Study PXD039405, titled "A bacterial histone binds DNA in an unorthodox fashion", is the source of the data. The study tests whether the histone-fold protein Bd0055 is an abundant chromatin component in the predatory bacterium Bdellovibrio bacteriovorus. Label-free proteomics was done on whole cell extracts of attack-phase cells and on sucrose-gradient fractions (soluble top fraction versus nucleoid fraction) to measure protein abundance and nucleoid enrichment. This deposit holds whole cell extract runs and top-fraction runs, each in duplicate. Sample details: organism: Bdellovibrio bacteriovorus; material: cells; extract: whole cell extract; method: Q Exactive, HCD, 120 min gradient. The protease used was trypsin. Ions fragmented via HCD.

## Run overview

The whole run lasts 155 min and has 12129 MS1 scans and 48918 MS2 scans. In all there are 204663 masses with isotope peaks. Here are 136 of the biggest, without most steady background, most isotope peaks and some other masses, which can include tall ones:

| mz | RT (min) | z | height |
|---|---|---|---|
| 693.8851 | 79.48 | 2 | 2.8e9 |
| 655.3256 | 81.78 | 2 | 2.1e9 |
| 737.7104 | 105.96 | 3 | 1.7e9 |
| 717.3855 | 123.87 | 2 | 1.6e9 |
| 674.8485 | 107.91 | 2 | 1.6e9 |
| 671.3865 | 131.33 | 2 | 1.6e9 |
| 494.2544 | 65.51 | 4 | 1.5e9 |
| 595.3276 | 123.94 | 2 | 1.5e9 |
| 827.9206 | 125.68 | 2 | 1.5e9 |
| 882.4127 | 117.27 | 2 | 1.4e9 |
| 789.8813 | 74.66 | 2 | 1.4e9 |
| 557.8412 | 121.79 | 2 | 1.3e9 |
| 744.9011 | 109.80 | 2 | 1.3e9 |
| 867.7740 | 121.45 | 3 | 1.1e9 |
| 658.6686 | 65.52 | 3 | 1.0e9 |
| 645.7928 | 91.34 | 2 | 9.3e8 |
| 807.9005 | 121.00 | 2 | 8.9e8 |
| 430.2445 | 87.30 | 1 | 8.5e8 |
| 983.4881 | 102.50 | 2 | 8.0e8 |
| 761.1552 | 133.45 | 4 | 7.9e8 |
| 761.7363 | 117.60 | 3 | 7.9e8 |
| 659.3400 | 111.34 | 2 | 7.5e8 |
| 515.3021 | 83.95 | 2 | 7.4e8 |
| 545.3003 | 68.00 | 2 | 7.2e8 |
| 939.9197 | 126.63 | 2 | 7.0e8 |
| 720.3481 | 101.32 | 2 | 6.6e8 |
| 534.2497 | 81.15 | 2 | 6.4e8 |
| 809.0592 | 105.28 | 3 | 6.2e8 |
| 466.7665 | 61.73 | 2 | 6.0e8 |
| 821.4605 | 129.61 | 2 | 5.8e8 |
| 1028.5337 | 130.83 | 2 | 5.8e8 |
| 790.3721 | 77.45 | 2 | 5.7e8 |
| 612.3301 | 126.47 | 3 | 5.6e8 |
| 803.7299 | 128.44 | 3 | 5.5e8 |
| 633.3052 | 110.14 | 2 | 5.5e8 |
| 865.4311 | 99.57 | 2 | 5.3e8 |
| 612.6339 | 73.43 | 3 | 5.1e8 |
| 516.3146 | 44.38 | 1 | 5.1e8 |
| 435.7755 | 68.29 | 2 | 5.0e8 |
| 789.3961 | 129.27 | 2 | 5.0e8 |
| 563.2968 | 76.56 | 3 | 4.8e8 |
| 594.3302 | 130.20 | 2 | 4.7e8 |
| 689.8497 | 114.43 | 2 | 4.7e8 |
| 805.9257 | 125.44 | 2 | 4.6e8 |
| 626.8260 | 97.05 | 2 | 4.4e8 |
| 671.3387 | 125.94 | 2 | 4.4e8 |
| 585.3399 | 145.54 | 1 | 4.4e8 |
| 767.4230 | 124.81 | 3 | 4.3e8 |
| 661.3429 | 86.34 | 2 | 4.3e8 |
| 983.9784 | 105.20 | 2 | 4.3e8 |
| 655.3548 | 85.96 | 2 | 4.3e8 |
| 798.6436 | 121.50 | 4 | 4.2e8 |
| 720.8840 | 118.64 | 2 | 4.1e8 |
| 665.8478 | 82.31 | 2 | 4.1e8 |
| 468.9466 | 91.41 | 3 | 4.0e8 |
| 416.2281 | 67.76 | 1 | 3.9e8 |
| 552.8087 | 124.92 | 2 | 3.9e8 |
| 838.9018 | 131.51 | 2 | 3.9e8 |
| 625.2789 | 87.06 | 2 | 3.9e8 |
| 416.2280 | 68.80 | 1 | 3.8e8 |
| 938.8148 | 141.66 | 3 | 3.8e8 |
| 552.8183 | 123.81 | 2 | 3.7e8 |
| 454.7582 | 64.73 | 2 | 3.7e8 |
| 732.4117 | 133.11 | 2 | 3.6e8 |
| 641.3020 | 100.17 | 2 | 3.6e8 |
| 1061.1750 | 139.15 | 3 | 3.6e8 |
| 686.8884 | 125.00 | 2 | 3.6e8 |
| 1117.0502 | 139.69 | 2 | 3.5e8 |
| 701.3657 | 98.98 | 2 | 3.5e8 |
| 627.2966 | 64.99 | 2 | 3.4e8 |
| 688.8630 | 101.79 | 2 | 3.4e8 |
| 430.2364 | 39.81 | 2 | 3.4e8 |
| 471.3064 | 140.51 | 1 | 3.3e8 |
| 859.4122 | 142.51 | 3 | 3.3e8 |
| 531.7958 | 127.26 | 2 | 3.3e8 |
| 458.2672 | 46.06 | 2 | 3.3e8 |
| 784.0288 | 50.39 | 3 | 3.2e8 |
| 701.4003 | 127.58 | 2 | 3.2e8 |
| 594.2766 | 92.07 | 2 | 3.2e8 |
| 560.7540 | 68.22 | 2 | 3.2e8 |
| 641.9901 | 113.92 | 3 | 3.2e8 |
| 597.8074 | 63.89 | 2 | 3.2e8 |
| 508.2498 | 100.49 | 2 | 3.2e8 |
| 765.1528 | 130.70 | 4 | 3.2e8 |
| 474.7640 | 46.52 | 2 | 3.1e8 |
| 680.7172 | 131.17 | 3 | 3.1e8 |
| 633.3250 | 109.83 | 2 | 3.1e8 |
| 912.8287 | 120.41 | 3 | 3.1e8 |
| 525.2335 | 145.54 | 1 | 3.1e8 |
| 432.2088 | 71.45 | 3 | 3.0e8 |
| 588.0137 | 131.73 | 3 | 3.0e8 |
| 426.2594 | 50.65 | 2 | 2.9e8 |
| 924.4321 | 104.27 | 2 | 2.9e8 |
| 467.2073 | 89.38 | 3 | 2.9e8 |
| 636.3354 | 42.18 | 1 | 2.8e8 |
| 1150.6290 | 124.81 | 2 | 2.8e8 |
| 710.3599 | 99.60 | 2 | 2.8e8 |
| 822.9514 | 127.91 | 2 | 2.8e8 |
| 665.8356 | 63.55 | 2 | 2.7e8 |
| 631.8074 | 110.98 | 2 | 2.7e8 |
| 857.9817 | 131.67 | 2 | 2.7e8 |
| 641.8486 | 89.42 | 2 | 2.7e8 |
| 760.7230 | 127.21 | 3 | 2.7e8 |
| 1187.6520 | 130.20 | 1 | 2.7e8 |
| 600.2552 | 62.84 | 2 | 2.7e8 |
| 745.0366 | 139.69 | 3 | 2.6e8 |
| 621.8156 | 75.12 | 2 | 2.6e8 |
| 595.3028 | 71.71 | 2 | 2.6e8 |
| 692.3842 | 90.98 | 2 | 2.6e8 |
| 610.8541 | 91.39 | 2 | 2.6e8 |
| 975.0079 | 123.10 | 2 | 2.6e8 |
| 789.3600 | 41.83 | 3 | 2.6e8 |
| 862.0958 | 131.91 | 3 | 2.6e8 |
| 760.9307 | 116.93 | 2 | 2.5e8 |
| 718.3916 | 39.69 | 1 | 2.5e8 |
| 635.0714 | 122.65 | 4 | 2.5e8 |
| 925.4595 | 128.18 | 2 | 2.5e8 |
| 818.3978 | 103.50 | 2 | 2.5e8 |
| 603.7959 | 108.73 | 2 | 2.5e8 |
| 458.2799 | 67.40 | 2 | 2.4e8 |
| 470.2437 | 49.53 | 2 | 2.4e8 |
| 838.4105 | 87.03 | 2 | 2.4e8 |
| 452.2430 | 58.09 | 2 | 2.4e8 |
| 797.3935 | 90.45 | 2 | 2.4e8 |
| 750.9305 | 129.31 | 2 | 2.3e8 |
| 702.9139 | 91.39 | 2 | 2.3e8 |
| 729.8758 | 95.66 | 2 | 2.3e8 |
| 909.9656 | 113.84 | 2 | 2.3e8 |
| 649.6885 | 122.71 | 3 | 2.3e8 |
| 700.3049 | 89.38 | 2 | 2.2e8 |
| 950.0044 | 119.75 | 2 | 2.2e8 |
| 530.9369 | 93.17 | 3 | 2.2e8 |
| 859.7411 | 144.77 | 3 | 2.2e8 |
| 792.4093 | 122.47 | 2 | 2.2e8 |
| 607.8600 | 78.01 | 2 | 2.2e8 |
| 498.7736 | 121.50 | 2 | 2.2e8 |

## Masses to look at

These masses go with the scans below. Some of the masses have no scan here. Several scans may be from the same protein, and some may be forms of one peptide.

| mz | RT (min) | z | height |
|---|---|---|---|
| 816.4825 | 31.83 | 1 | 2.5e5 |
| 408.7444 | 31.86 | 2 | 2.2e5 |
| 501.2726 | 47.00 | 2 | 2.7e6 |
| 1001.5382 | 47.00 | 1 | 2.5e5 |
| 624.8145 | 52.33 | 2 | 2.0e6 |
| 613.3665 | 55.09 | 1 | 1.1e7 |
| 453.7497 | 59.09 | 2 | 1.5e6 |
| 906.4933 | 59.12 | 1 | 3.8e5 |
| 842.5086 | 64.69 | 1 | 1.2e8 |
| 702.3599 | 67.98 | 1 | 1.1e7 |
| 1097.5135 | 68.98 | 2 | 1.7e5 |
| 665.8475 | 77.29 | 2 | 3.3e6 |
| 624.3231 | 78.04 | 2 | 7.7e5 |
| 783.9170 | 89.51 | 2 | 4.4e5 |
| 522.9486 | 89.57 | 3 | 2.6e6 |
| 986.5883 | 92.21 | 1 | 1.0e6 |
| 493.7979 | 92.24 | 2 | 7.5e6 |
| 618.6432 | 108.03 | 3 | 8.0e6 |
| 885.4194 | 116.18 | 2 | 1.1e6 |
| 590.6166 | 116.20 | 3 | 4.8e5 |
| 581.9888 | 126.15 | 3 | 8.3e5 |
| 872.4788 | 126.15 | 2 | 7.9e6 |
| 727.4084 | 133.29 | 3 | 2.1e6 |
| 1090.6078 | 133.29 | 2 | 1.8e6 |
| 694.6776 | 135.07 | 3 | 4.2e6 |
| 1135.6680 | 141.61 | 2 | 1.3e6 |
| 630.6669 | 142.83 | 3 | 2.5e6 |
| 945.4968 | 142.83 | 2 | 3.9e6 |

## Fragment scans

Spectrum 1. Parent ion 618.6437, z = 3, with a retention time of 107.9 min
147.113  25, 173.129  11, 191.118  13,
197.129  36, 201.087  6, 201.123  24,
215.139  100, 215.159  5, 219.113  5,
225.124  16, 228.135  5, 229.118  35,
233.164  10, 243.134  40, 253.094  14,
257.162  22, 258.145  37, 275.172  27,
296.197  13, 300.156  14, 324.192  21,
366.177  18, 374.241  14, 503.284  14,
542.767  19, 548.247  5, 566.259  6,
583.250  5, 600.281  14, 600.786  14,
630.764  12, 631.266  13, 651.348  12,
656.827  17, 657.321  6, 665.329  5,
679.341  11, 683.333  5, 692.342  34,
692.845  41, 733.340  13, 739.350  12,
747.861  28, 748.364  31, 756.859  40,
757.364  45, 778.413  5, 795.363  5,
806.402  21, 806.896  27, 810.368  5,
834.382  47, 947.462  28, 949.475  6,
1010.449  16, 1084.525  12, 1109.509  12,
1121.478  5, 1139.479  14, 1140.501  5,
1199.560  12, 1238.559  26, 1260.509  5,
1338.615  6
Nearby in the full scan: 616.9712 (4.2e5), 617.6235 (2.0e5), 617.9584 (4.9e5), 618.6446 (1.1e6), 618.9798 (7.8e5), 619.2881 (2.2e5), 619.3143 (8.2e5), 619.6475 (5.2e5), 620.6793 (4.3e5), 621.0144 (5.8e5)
Peak assignments: a2 215.139 | y7 834.382 | y13(2+)+i 757.364 | y12(2+)+i 692.845 | y13(2+) 756.859 | b2 243.134 | y2-17 258.145 | internal-VE 229.118 | y12(2+) 692.342 | y13-17(2+) 748.364 | y8 947.462 | y13-18(2+) 747.861 | y2 275.172 | y1 147.113 | internal-VE-28 201.123 | y2-18 257.162 | b3-18 324.192 | y14(2+) 806.402 | y9(2+) 542.767 | internal-LDH 366.177 | y11(2+) 656.827 | b2-18 225.124 | y10(2+)+i 600.786 | y3 374.241 | y10(2+) 600.281 | internal-VEA 300.156 | internal-DH 253.094 | y4 503.284 | y6 733.340 | y10 1199.560 | y9 1084.525 | internal-EA 201.087 | y12-18(2+) 683.333 | internal-VQ 228.135
Peptide matches:
1) ELVEALDHLTDDEVQK: 0.99

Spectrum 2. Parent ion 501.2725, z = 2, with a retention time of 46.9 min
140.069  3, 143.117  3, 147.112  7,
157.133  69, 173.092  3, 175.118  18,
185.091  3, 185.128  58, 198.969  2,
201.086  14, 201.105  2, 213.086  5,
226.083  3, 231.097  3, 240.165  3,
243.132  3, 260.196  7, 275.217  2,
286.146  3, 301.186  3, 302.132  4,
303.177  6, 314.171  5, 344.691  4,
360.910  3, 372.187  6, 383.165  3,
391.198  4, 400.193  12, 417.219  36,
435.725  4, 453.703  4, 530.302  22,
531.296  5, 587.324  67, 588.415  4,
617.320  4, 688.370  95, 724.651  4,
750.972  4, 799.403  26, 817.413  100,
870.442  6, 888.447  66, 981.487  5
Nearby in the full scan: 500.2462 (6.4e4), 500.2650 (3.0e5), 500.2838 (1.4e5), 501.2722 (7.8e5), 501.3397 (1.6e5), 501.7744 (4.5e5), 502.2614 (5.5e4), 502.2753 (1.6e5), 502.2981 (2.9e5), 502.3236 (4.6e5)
Peak assignments: y7 817.413 | y6 688.370 | a2 157.133 | y5 587.324 | y8 888.447 | b2 185.128 | y3 417.219 | y7-18 799.403 | y4 530.302 | y1 175.118 | internal-AE 201.086 | y3-17 400.193 | y2 303.177 | y8-18 870.442 | b3 314.171 | internal-ET-18 213.086 | y6(2+) 344.691 | y8-18(2+) 435.725 | internal-AET 302.132 | internal-AE-28 173.092 | internal-ET 231.097
Peptide matches:
1) LAETGLNQR: 0.99

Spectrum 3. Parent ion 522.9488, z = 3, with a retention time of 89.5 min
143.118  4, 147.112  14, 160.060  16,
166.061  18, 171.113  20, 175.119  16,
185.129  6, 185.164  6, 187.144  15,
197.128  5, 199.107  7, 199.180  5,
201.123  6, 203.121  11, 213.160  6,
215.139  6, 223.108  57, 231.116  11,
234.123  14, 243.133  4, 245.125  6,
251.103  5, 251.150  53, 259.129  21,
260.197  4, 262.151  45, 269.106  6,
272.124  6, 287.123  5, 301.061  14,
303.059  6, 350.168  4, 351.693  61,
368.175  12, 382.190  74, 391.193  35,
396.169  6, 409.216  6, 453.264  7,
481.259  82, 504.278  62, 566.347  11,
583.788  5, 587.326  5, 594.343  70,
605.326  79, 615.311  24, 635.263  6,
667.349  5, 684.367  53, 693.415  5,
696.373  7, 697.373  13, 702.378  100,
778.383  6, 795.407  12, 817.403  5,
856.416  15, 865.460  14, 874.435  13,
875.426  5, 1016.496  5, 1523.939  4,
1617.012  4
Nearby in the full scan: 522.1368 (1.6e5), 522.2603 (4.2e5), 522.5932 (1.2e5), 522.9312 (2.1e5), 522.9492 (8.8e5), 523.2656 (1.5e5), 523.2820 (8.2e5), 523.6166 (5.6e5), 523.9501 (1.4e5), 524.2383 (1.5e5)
Peak assignments: y6 702.378 | b4 481.259 | y5 605.326 | b3 382.190 | b5 594.343 | y4 504.278 | y6(2+) 351.693 | y6-18 684.367 | b2 251.150 | y2 262.151 | y3 391.193 | internal-PT-28 171.113 | y1 175.119 | internal-TI-28 187.144 | y8-18 856.416 | b8 865.460 | y8 874.435 | internal-HMV 368.175 | internal-MV 231.116 | internal-MV-28 203.121 | a5 566.347 | internal-PT 199.107 | a4 453.264 | internal-VGD 272.124 | y2-17 245.125 | internal-VI 213.160 | internal-VI-28 185.164 | internal-HM 269.106 | internal-TI 215.139 | internal-TI-18 197.128 | y7 817.403 | b6 693.415 | internal-IE 243.133
Peptide matches:
1) IHMVIVGDPTIESR: 0.99

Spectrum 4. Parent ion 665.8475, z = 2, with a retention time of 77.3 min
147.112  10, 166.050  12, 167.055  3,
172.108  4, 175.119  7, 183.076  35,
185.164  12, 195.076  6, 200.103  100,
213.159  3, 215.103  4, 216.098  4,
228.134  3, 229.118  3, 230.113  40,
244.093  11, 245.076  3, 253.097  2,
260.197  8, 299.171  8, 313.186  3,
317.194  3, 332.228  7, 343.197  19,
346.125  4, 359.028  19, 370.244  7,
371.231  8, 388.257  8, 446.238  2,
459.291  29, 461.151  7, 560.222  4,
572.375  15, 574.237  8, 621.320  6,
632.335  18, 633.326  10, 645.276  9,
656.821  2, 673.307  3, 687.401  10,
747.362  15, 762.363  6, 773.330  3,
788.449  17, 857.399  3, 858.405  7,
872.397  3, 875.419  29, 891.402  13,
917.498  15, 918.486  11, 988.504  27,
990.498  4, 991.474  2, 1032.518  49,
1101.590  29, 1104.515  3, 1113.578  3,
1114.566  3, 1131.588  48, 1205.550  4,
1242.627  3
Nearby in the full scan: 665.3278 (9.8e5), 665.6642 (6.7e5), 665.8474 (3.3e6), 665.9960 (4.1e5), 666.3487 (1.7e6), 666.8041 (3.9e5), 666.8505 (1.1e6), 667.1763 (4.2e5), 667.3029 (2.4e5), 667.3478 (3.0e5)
Peak assignments: b2 200.103 | y9 1032.518 | y10 1131.588 | b2-17 183.076 | y4 459.291 | y7 788.449 | y8 917.498 | y5 572.375 | y6 687.401 | y1 147.112 | y3 388.257 | y3-17 371.231 | y2 260.197 | b3 299.171 | y3-18 370.244 | internal-DETD 461.151 | y11-18(2+) 621.320 | internal-VD 215.103 | a2 172.108 | internal-DET 346.125 | b8 872.397 | internal-QV 228.134 | internal-IAQ 313.186 | internal-DE 245.076 | y11-17 1242.627 | y10-17 1114.566 | y10-18 1113.578 | internal-DI 229.118
Peptide matches:
1) AQVDETDIAQIK: 0.99

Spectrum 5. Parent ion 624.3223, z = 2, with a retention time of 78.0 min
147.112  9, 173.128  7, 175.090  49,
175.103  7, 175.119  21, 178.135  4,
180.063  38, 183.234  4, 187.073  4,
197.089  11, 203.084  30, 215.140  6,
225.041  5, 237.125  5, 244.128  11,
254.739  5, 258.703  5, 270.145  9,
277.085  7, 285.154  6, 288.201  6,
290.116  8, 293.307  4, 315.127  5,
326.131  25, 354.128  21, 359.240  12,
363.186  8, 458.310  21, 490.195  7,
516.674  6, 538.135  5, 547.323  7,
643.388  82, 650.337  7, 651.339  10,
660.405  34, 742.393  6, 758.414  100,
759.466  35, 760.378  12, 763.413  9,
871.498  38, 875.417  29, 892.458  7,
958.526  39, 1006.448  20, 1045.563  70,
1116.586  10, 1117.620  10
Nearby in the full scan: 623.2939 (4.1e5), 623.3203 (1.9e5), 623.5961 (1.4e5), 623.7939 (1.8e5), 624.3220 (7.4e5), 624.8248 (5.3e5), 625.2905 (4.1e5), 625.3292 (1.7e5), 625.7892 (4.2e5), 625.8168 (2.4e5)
Peak assignments: y7 758.414 | y6 643.388 | y10 1045.563 | a2 175.090 | y9 958.526 | y8 871.498 | b2 203.084 | y4 458.310 | y1 175.119 | y3 359.240 | y11 1116.586 | b3 290.116 | internal-GQV 285.154 | y2 288.201
Peptide matches:
1) MASSLDGQVALR: 0.99
Likely co-fragmented peptide: M(+15.99)ENVVIVSSVR (2+, m/z 624.84): b2 277.085 | b4 490.195 | y5 547.323 | y6 660.405 | y7 759.466

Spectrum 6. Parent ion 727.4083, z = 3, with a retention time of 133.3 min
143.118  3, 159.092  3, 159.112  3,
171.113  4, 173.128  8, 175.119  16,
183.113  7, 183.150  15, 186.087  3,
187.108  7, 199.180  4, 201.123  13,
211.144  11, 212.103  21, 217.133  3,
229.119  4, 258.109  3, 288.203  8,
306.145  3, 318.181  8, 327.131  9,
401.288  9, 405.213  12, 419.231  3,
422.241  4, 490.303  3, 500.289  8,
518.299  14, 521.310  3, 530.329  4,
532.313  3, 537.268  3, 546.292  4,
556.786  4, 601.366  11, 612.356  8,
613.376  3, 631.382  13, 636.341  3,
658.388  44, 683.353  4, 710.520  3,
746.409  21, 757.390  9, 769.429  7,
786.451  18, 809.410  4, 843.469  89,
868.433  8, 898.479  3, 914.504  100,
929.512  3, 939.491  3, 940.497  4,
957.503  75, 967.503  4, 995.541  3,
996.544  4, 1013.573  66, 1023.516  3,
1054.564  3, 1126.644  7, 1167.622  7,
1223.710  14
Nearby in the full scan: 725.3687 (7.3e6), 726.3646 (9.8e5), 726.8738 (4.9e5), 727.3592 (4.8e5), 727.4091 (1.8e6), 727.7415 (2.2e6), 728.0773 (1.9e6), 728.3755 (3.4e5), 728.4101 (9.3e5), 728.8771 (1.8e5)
Peak assignments: y9 914.504 | b8 843.469 | b9 957.503 | y10 1013.573 | y6 658.388 | internal-PN 212.103 | b7 746.409 | y7 786.451 | y1 175.119 | internal-PL-28 183.150 | b5 518.299 | y12 1223.710 | b6 631.382 | b2 201.123 | b4 405.213 | internal-PL 211.144 | y5 601.366 | y3 401.288 | internal-DPN 327.131 | y2 288.203 | a2 173.128 | y12(2+) 612.356 | b5-18 500.289 | internal-FGL 318.181 | b2-18 183.113 | internal-GL 171.113 | y8(2+) 422.241 | y10-17 996.544 | y4 530.329 | internal-ID 229.119 | internal-GAE 258.109 | a9 929.512 | internal-GQ 186.087 | b10 1054.564 | b9-18 939.491 | internal-TFGL 419.231 | b6-18 613.376 | internal-PNPLV 521.310 | internal-GL-28 143.118 | a5 490.303 | internal-TFG 306.145
Peptide matches:
1) VTFGLIDPNPLVAGQGAEILR: 0.99

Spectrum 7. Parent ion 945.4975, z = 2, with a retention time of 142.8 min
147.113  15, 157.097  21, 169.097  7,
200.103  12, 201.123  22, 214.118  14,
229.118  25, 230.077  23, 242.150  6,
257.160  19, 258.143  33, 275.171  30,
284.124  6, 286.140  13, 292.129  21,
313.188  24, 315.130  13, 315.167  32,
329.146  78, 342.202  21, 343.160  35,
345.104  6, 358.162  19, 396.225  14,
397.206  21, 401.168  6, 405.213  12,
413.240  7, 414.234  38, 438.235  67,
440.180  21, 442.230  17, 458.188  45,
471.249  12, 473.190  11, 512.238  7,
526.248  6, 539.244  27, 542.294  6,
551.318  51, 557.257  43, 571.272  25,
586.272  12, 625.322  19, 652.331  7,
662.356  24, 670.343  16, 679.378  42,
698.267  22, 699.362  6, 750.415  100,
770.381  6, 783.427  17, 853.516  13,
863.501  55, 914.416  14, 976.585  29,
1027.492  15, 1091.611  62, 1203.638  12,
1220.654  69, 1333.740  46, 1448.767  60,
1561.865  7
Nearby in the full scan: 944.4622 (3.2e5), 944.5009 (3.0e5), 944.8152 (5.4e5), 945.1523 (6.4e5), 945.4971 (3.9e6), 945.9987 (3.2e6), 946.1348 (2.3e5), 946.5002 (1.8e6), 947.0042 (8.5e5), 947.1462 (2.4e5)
Peak assignments: y6 750.415 | b4 329.146 | y10 1220.654 | y3 438.235 | y9 1091.611 | y12 1448.767 | y7 863.501 | y4 551.318 | y11 1333.740 | b6 557.257 | y5 679.378 | a5 414.234 | internal-GGDL 343.160 | y2-17 258.143 | y2 275.171 | y8 976.585 | b6-18 539.244 | internal-DL 229.118 | y5-17 662.356 | internal-LAQ 313.188 | internal-GGD 230.077 | internal-DL-28 201.123 | internal-YQ 292.129 | b2 157.097 | internal-LDL 342.202 | internal-DLE 358.162 | y2-18 257.160 | b5 442.230 | b7 670.343 | b10 1027.492 | y1 147.113 | b9 914.416 | b3 214.118 | internal-GDL 286.140 | y10-17 1203.638 | internal-LDLE 471.249 | internal-AQ 200.103 | internal-QLY 405.213 | internal-DLED 473.190 | b7-18 652.331 | internal-DLLA 413.240 | internal-GDLD 401.168 | internal-QL 242.150
Peptide matches:
1) VGGDLDLEDLLAQLYQK: 0.99

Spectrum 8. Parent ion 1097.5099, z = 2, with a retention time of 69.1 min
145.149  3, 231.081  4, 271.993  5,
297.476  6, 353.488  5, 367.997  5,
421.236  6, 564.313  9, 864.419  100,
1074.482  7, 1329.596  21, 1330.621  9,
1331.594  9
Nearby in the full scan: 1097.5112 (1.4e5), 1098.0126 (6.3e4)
Peak assignments: no ion series assigned
Peptide matches: no peptide assigned

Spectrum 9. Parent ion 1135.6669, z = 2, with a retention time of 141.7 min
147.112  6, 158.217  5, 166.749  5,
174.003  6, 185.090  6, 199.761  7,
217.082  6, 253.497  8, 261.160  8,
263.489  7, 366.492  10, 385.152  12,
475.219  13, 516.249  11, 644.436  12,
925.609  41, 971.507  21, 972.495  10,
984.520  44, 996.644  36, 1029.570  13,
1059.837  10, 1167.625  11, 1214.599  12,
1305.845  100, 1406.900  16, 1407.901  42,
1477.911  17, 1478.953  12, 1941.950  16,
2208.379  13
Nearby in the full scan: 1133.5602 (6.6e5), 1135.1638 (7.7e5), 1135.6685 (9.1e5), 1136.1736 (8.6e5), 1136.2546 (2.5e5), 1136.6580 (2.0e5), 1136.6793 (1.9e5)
Peak assignments: y13 1305.845 | y14+i 1407.901 | y9 925.609 | y10 996.644 | y15 1477.911 | y14 1406.900 | b3-18 385.152 | y6 644.436 | b4 516.249 | internal-SE 217.082 | y1 147.112
Peptide matches:
1) WSELYLATPVIAPIAGTLILK at M+1: 0.90

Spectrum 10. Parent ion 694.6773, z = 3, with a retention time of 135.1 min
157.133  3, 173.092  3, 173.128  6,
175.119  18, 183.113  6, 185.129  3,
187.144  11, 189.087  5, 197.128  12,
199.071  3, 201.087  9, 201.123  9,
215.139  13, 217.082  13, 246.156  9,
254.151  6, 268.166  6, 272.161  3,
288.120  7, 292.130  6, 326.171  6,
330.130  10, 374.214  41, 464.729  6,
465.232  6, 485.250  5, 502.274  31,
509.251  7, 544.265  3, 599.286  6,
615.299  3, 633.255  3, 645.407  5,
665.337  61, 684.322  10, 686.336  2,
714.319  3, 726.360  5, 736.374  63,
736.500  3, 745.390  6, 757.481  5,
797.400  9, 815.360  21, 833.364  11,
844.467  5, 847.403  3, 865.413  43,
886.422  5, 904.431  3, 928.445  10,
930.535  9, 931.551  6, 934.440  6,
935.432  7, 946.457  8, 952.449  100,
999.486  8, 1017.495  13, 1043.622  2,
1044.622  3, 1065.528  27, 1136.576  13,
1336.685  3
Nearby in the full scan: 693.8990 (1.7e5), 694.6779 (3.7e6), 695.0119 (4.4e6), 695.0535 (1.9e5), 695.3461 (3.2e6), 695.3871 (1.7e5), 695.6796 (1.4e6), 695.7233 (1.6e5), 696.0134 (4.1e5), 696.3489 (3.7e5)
Peak assignments: y9 952.449 | y7 736.374 | y6 665.337 | y8 865.413 | y4 374.214 | y5 502.274 | y10 1065.528 | b8-18 815.360 | y1 175.119 | y11 1136.576 | b2 215.139 | b10 1017.495 | internal-SE 217.082 | b2-18 197.128 | b8 833.364 | a2 187.144 | b9-18 928.445 | internal-AEE 330.130 | y2 246.156 | internal-SL 201.123 | internal-AE 201.087 | b10-18 999.486 | b9 946.457 | internal-SEA 288.120 | y9-17 935.432 | b3-18 268.166 | internal-SLA-18 254.151 | internal-SL-28 173.128 | internal-YQ 292.130 | internal-SL-18 183.113 | y18(2+) 934.440 | internal-SE-28 189.087 | y5-17 485.250 | internal-SLA 272.161 | b6 615.299 | y13 1336.685 | internal-TA 173.092 | internal-LA-28 157.133 | y8-18 847.403 | internal-SE-18 199.071 | internal-LA 185.129 | b5 544.265
Peptide matches:
1) LTAEEAMSLAISEAYQGAAR: 0.99

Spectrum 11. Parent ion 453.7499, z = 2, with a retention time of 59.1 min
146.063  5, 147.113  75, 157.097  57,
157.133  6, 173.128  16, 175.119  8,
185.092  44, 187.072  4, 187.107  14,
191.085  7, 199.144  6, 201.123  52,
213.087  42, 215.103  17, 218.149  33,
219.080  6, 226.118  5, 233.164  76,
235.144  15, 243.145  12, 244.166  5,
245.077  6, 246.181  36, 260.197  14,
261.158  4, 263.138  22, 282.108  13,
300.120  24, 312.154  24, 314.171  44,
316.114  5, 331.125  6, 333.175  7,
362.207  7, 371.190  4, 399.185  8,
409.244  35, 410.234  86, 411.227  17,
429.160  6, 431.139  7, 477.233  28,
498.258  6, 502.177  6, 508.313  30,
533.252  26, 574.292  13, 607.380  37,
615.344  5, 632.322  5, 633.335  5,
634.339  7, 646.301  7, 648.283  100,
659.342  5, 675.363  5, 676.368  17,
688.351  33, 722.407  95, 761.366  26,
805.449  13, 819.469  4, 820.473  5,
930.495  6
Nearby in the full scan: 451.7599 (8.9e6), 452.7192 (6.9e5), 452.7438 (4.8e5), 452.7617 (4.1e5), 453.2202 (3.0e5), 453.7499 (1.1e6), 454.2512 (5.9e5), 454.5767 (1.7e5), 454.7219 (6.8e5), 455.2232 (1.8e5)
Peak assignments: y6 722.407 | y7(2+) 410.234 | y1 147.113 | a2 157.097 | internal-DVV 314.171 | b2 185.092 | internal-PD 213.087 | y5 607.380 | y2 246.181 | y3 409.244 | y4 508.313 | internal-DVVY 477.233 | internal-PDV 312.154 | b3 300.120 | internal-VY 263.138 | internal-DV 215.103 | internal-PDVV 411.227 | internal-VY-28 235.144 | internal-DV-28 187.107 | b3-18 282.108 | b4 399.185 | internal-VVY 362.207 | b5 498.258 | internal-VV 199.144 | a4 371.190
Peptide matches:
1) SPDVVYVK: 0.99

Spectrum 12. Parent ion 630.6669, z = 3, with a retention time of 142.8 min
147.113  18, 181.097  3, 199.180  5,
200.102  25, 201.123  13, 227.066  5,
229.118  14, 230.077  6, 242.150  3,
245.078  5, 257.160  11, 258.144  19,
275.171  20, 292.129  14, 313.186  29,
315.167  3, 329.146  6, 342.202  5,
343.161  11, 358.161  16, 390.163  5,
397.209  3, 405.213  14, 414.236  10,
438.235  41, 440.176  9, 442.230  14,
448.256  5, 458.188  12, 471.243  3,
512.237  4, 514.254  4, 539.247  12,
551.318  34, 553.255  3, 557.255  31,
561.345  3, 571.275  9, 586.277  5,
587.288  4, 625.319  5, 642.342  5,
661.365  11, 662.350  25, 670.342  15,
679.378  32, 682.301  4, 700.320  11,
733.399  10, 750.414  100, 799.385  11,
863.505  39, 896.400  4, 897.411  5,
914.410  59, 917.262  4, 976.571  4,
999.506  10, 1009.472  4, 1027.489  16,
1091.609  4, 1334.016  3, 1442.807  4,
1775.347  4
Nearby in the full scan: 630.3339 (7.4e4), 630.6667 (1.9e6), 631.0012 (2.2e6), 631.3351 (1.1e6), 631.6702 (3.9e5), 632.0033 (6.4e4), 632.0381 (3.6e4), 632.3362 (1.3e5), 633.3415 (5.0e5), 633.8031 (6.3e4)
Same neutral mass as scan 7, in a different charge state and at about the same time. Recurring here: that scan's y1, y2, y3, y4, y5, y6, y7 and y9.
Peak assignments: y6 750.414 | b9 914.410 | y3 438.235 | y7 863.505 | y4 551.318 | y5 679.378 | b6 557.255 | internal-LAQ 313.186 | internal-AQ 200.102 | y5-17 662.350 | y2 275.171 | y2-17 258.144 | y1 147.113 | b10 1027.489 | internal-DLE 358.161 | b7 670.342 | internal-QLY 405.213 | b5 442.230 | internal-YQ 292.129 | internal-DL 229.118 | internal-DL-28 201.123 | b6-18 539.247 | internal-GGDL 343.161 | y2-18 257.160 | b8 799.385 | a5 414.236 | a10 999.506 | b4 329.146 | internal-GGD 230.077 | internal-ED 245.078 | a7 642.342 | b9-18+i 897.411 | internal-LDL 342.202 | internal-ED-18 227.066 | b9-18 896.400 | y9 1091.609 | internal-QL 242.150 | internal-LDLE 471.243
Peptide matches:
1) VGGDLDLEDLLAQLYQK: 0.99

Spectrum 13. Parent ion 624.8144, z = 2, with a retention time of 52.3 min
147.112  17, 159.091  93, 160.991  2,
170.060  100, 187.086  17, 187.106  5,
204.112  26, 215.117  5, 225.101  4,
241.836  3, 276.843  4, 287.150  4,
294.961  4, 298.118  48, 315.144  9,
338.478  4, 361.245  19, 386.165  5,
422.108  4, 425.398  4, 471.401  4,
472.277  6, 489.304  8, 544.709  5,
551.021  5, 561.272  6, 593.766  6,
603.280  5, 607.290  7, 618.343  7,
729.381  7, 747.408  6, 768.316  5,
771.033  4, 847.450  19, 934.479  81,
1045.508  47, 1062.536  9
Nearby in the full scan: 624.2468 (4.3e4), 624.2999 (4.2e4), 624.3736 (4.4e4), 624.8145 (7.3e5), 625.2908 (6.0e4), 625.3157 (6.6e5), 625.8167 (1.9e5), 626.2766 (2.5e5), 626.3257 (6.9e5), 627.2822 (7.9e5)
Peak assignments: W immonium 159.091 | y8 934.479 | b2-17 298.118 | y9-17 1045.508 | y7 847.450 | y3 361.245 | y1 147.112 | b2 315.144 | y9 1062.536 | y4 489.304 | y6-17 729.381 | y5 618.343 | y4-17 472.277 | internal-QEQ 386.165 | a2 287.150
Peptide matches:
1) WQSTQEQTLK: 0.99

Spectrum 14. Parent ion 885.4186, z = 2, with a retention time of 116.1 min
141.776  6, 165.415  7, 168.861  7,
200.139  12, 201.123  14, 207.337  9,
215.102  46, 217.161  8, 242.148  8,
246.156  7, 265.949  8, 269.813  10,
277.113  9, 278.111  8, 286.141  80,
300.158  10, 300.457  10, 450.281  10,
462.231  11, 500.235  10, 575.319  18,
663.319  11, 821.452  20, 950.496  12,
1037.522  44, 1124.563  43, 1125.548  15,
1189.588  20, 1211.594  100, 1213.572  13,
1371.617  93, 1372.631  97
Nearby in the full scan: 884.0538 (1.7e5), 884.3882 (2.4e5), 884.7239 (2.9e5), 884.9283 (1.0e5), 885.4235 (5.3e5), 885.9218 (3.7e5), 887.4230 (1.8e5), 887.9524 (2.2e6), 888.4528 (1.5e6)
Peak assignments: y11 1211.594 | y12+i 1372.631 | y12 1371.617 | b3 286.141 | b2 215.102 | y9 1037.522 | y10 1124.563 | y7 821.452 | y5 575.319 | internal-LS 201.123 | y8 950.496 | y4 462.231 | internal-DAL 300.158 | y2 246.156
Peptide matches:
1) VDALC(+57.02)SSSEFVLSEAR: 0.99

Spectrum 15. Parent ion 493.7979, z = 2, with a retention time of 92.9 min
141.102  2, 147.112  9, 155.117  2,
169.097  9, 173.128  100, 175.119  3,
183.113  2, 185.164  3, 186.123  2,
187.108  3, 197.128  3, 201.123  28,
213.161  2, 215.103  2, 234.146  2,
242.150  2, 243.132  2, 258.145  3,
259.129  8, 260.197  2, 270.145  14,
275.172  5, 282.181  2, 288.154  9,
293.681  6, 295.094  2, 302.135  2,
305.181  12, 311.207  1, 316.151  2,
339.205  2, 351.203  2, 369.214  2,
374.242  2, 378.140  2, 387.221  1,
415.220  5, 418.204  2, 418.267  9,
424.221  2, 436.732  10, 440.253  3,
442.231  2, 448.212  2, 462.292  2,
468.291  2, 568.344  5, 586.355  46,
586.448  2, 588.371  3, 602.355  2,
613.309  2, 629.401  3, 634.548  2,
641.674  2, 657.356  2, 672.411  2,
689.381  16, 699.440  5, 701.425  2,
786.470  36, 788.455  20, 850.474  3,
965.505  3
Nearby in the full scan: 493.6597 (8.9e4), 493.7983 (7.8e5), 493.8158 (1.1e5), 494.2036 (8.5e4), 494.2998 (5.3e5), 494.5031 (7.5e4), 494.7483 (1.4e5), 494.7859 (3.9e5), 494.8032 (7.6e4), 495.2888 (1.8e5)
Peak assignments: a2 173.128 | y6 586.355 | y8 786.470 | b2 201.123 | b3-18 270.145 | y3 305.181 | b3 288.154 | y1 147.112 | y4 418.267 | internal-PA 169.097 | y6(2+) 293.681 | y7 699.440 | y6-18 568.344 | internal-PAIGT 440.253 | internal-PA-28 141.102 | internal-LPA 282.181 | internal-SLPA 369.214 | internal-AIG 242.150 | b2-18 183.113 | internal-PAIG 339.205
Peptide matches:
1) SLSLPAIGTK: 0.99
Likely co-fragmented peptide: SLVSDLVQK (2+, m/z 494.79): y2 275.172 | y3 374.242 | b4 387.221 | y6 689.381 | y7 788.455

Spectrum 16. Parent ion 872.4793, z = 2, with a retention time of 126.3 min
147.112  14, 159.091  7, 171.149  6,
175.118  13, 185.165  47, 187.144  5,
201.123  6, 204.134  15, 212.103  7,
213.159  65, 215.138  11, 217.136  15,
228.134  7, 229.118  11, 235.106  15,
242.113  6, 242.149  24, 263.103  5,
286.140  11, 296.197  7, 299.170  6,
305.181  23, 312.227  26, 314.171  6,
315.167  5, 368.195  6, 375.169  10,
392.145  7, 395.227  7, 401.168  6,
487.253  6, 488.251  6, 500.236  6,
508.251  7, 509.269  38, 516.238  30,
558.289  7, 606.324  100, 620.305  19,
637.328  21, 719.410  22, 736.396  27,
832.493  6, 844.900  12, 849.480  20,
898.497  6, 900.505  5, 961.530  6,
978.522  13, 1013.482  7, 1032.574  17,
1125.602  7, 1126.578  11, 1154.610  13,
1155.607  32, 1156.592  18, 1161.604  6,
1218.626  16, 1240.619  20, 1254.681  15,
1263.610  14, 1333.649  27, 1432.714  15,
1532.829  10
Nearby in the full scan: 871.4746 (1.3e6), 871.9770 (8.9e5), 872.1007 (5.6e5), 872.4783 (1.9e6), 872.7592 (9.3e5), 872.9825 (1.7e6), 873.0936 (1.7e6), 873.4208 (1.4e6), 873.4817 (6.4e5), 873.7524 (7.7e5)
Peak assignments: y5 606.324 | b2 213.159 | a2 185.165 | y4 509.269 | y12 1333.649 | b3 312.227 | y6 719.410 | y9 1032.574 | y11 1218.626 | y13 1432.714 | y1 147.112 | internal-PN 212.103 | y3 395.227 | y8 961.530 | internal-VVD 314.171 | y10 1161.604 | internal-VDGE 401.168 | y7 832.493
Peptide matches:
1) VIVVDGEAELLPNFTK: 0.99

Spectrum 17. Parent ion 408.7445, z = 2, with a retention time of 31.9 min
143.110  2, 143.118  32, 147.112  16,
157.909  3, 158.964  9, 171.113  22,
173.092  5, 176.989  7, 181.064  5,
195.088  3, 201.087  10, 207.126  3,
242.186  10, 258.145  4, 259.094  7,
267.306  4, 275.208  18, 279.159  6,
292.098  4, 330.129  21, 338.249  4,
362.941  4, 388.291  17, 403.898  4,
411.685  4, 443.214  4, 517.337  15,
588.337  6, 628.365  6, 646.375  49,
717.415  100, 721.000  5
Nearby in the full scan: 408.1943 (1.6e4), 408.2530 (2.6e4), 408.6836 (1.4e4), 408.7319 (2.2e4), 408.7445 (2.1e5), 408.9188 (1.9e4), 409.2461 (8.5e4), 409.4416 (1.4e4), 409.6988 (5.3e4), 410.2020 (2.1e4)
Peak assignments: y6 717.415 | y5 646.375 | a2 143.118 | b2 171.113 | internal-AEE 330.129 | y2 275.208 | y3 388.291 | y1 147.112 | y4 517.337 | internal-LK 242.186 | internal-AE 201.087 | internal-EE 259.094 | y5-18 628.365 | internal-AE-28 173.092 | internal-AEEL 443.214
Peptide matches:
1) VAEELKK: 0.99

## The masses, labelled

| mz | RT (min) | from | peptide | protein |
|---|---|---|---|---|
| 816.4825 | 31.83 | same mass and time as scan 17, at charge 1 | VAEELKK | Putative glycosyltransferase (Q6MLY5) |
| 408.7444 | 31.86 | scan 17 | VAEELKK | Putative glycosyltransferase (Q6MLY5) |
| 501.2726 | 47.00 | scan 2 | LAETGLNQR | Putative glycosyltransferase (Q6MLY5) |
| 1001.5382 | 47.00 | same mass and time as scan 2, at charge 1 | LAETGLNQR | Putative glycosyltransferase (Q6MLY5) |
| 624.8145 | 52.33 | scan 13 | WQSTQEQTLK | Putative glycosyltransferase (Q6MLY5) |
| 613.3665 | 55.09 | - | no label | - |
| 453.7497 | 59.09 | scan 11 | SPDVVYVK | ribD |
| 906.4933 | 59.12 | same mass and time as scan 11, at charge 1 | SPDVVYVK | ribD |
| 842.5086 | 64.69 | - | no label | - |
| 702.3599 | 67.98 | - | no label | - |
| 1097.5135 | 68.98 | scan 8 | no label | - |
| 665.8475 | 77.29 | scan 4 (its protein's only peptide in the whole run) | AQVDETDIAQIK | Probable macrolide-specific efflux protein (Q6MPY0) (rests on one peptide) |
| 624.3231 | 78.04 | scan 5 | MASSLDGQVALR | ribD |
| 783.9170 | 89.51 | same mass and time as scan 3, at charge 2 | IHMVIVGDPTIESR | Putative glycosyltransferase (Q6MLY5) |
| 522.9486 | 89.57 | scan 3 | IHMVIVGDPTIESR | Putative glycosyltransferase (Q6MLY5) |
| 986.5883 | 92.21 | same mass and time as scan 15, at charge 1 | SLSLPAIGTK | ribD |
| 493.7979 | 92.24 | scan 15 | SLSLPAIGTK | ribD |
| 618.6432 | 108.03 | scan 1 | ELVEALDHLTDDEVQK | Putative glycosyltransferase (Q6MLY5) |
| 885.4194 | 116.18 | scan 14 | VDALC(+57.02)SSSEFVLSEAR | Putative glycosyltransferase (Q6MLY5) |
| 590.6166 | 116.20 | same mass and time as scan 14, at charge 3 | VDALC(+57.02)SSSEFVLSEAR | Putative glycosyltransferase (Q6MLY5) |
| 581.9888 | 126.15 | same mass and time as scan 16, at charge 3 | VIVVDGEAELLPNFTK | ribD |
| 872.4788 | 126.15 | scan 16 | VIVVDGEAELLPNFTK | ribD |
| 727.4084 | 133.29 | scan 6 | VTFGLIDPNPLVAGQGAEILR | ribD |
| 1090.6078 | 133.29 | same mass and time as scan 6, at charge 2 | VTFGLIDPNPLVAGQGAEILR | ribD |
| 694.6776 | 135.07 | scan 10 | LTAEEAMSLAISEAYQGAAR | ribD |
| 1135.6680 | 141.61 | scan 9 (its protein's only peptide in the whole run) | WSELYLATPVIAPIAGTLILK at M+1 | Probable macrolide-specific efflux protein (Q6MPY0) (rests on one peptide) |
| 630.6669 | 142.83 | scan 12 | VGGDLDLEDLLAQLYQK | ribD |
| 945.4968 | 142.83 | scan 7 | VGGDLDLEDLLAQLYQK | ribD |

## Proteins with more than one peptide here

- Scans 1, 2, 3, 13, 14 and 17: 6 peptides of Putative glycosyltransferase (Bd1868, Q6MLY5). These scans cover residues 29-37, 46-52, 132-147, 206-235 and 369-378 of its 388 residues.
- Scans 4 and 9: 2 peptides of Probable macrolide-specific efflux protein (Bd0708, Q6MPY0). These scans cover residues 115-135 and 160-171 of its 321 residues.
- Scans 5, 6, 7, 10, 11, 12, 15 and 16: 7 peptides of Riboflavin biosynthesis protein RibD (ribD, Q6MHJ9). These scans cover residues 6-35, 113-133, 179-190, 243-258, 292-299 and 302-318 of its 394 residues.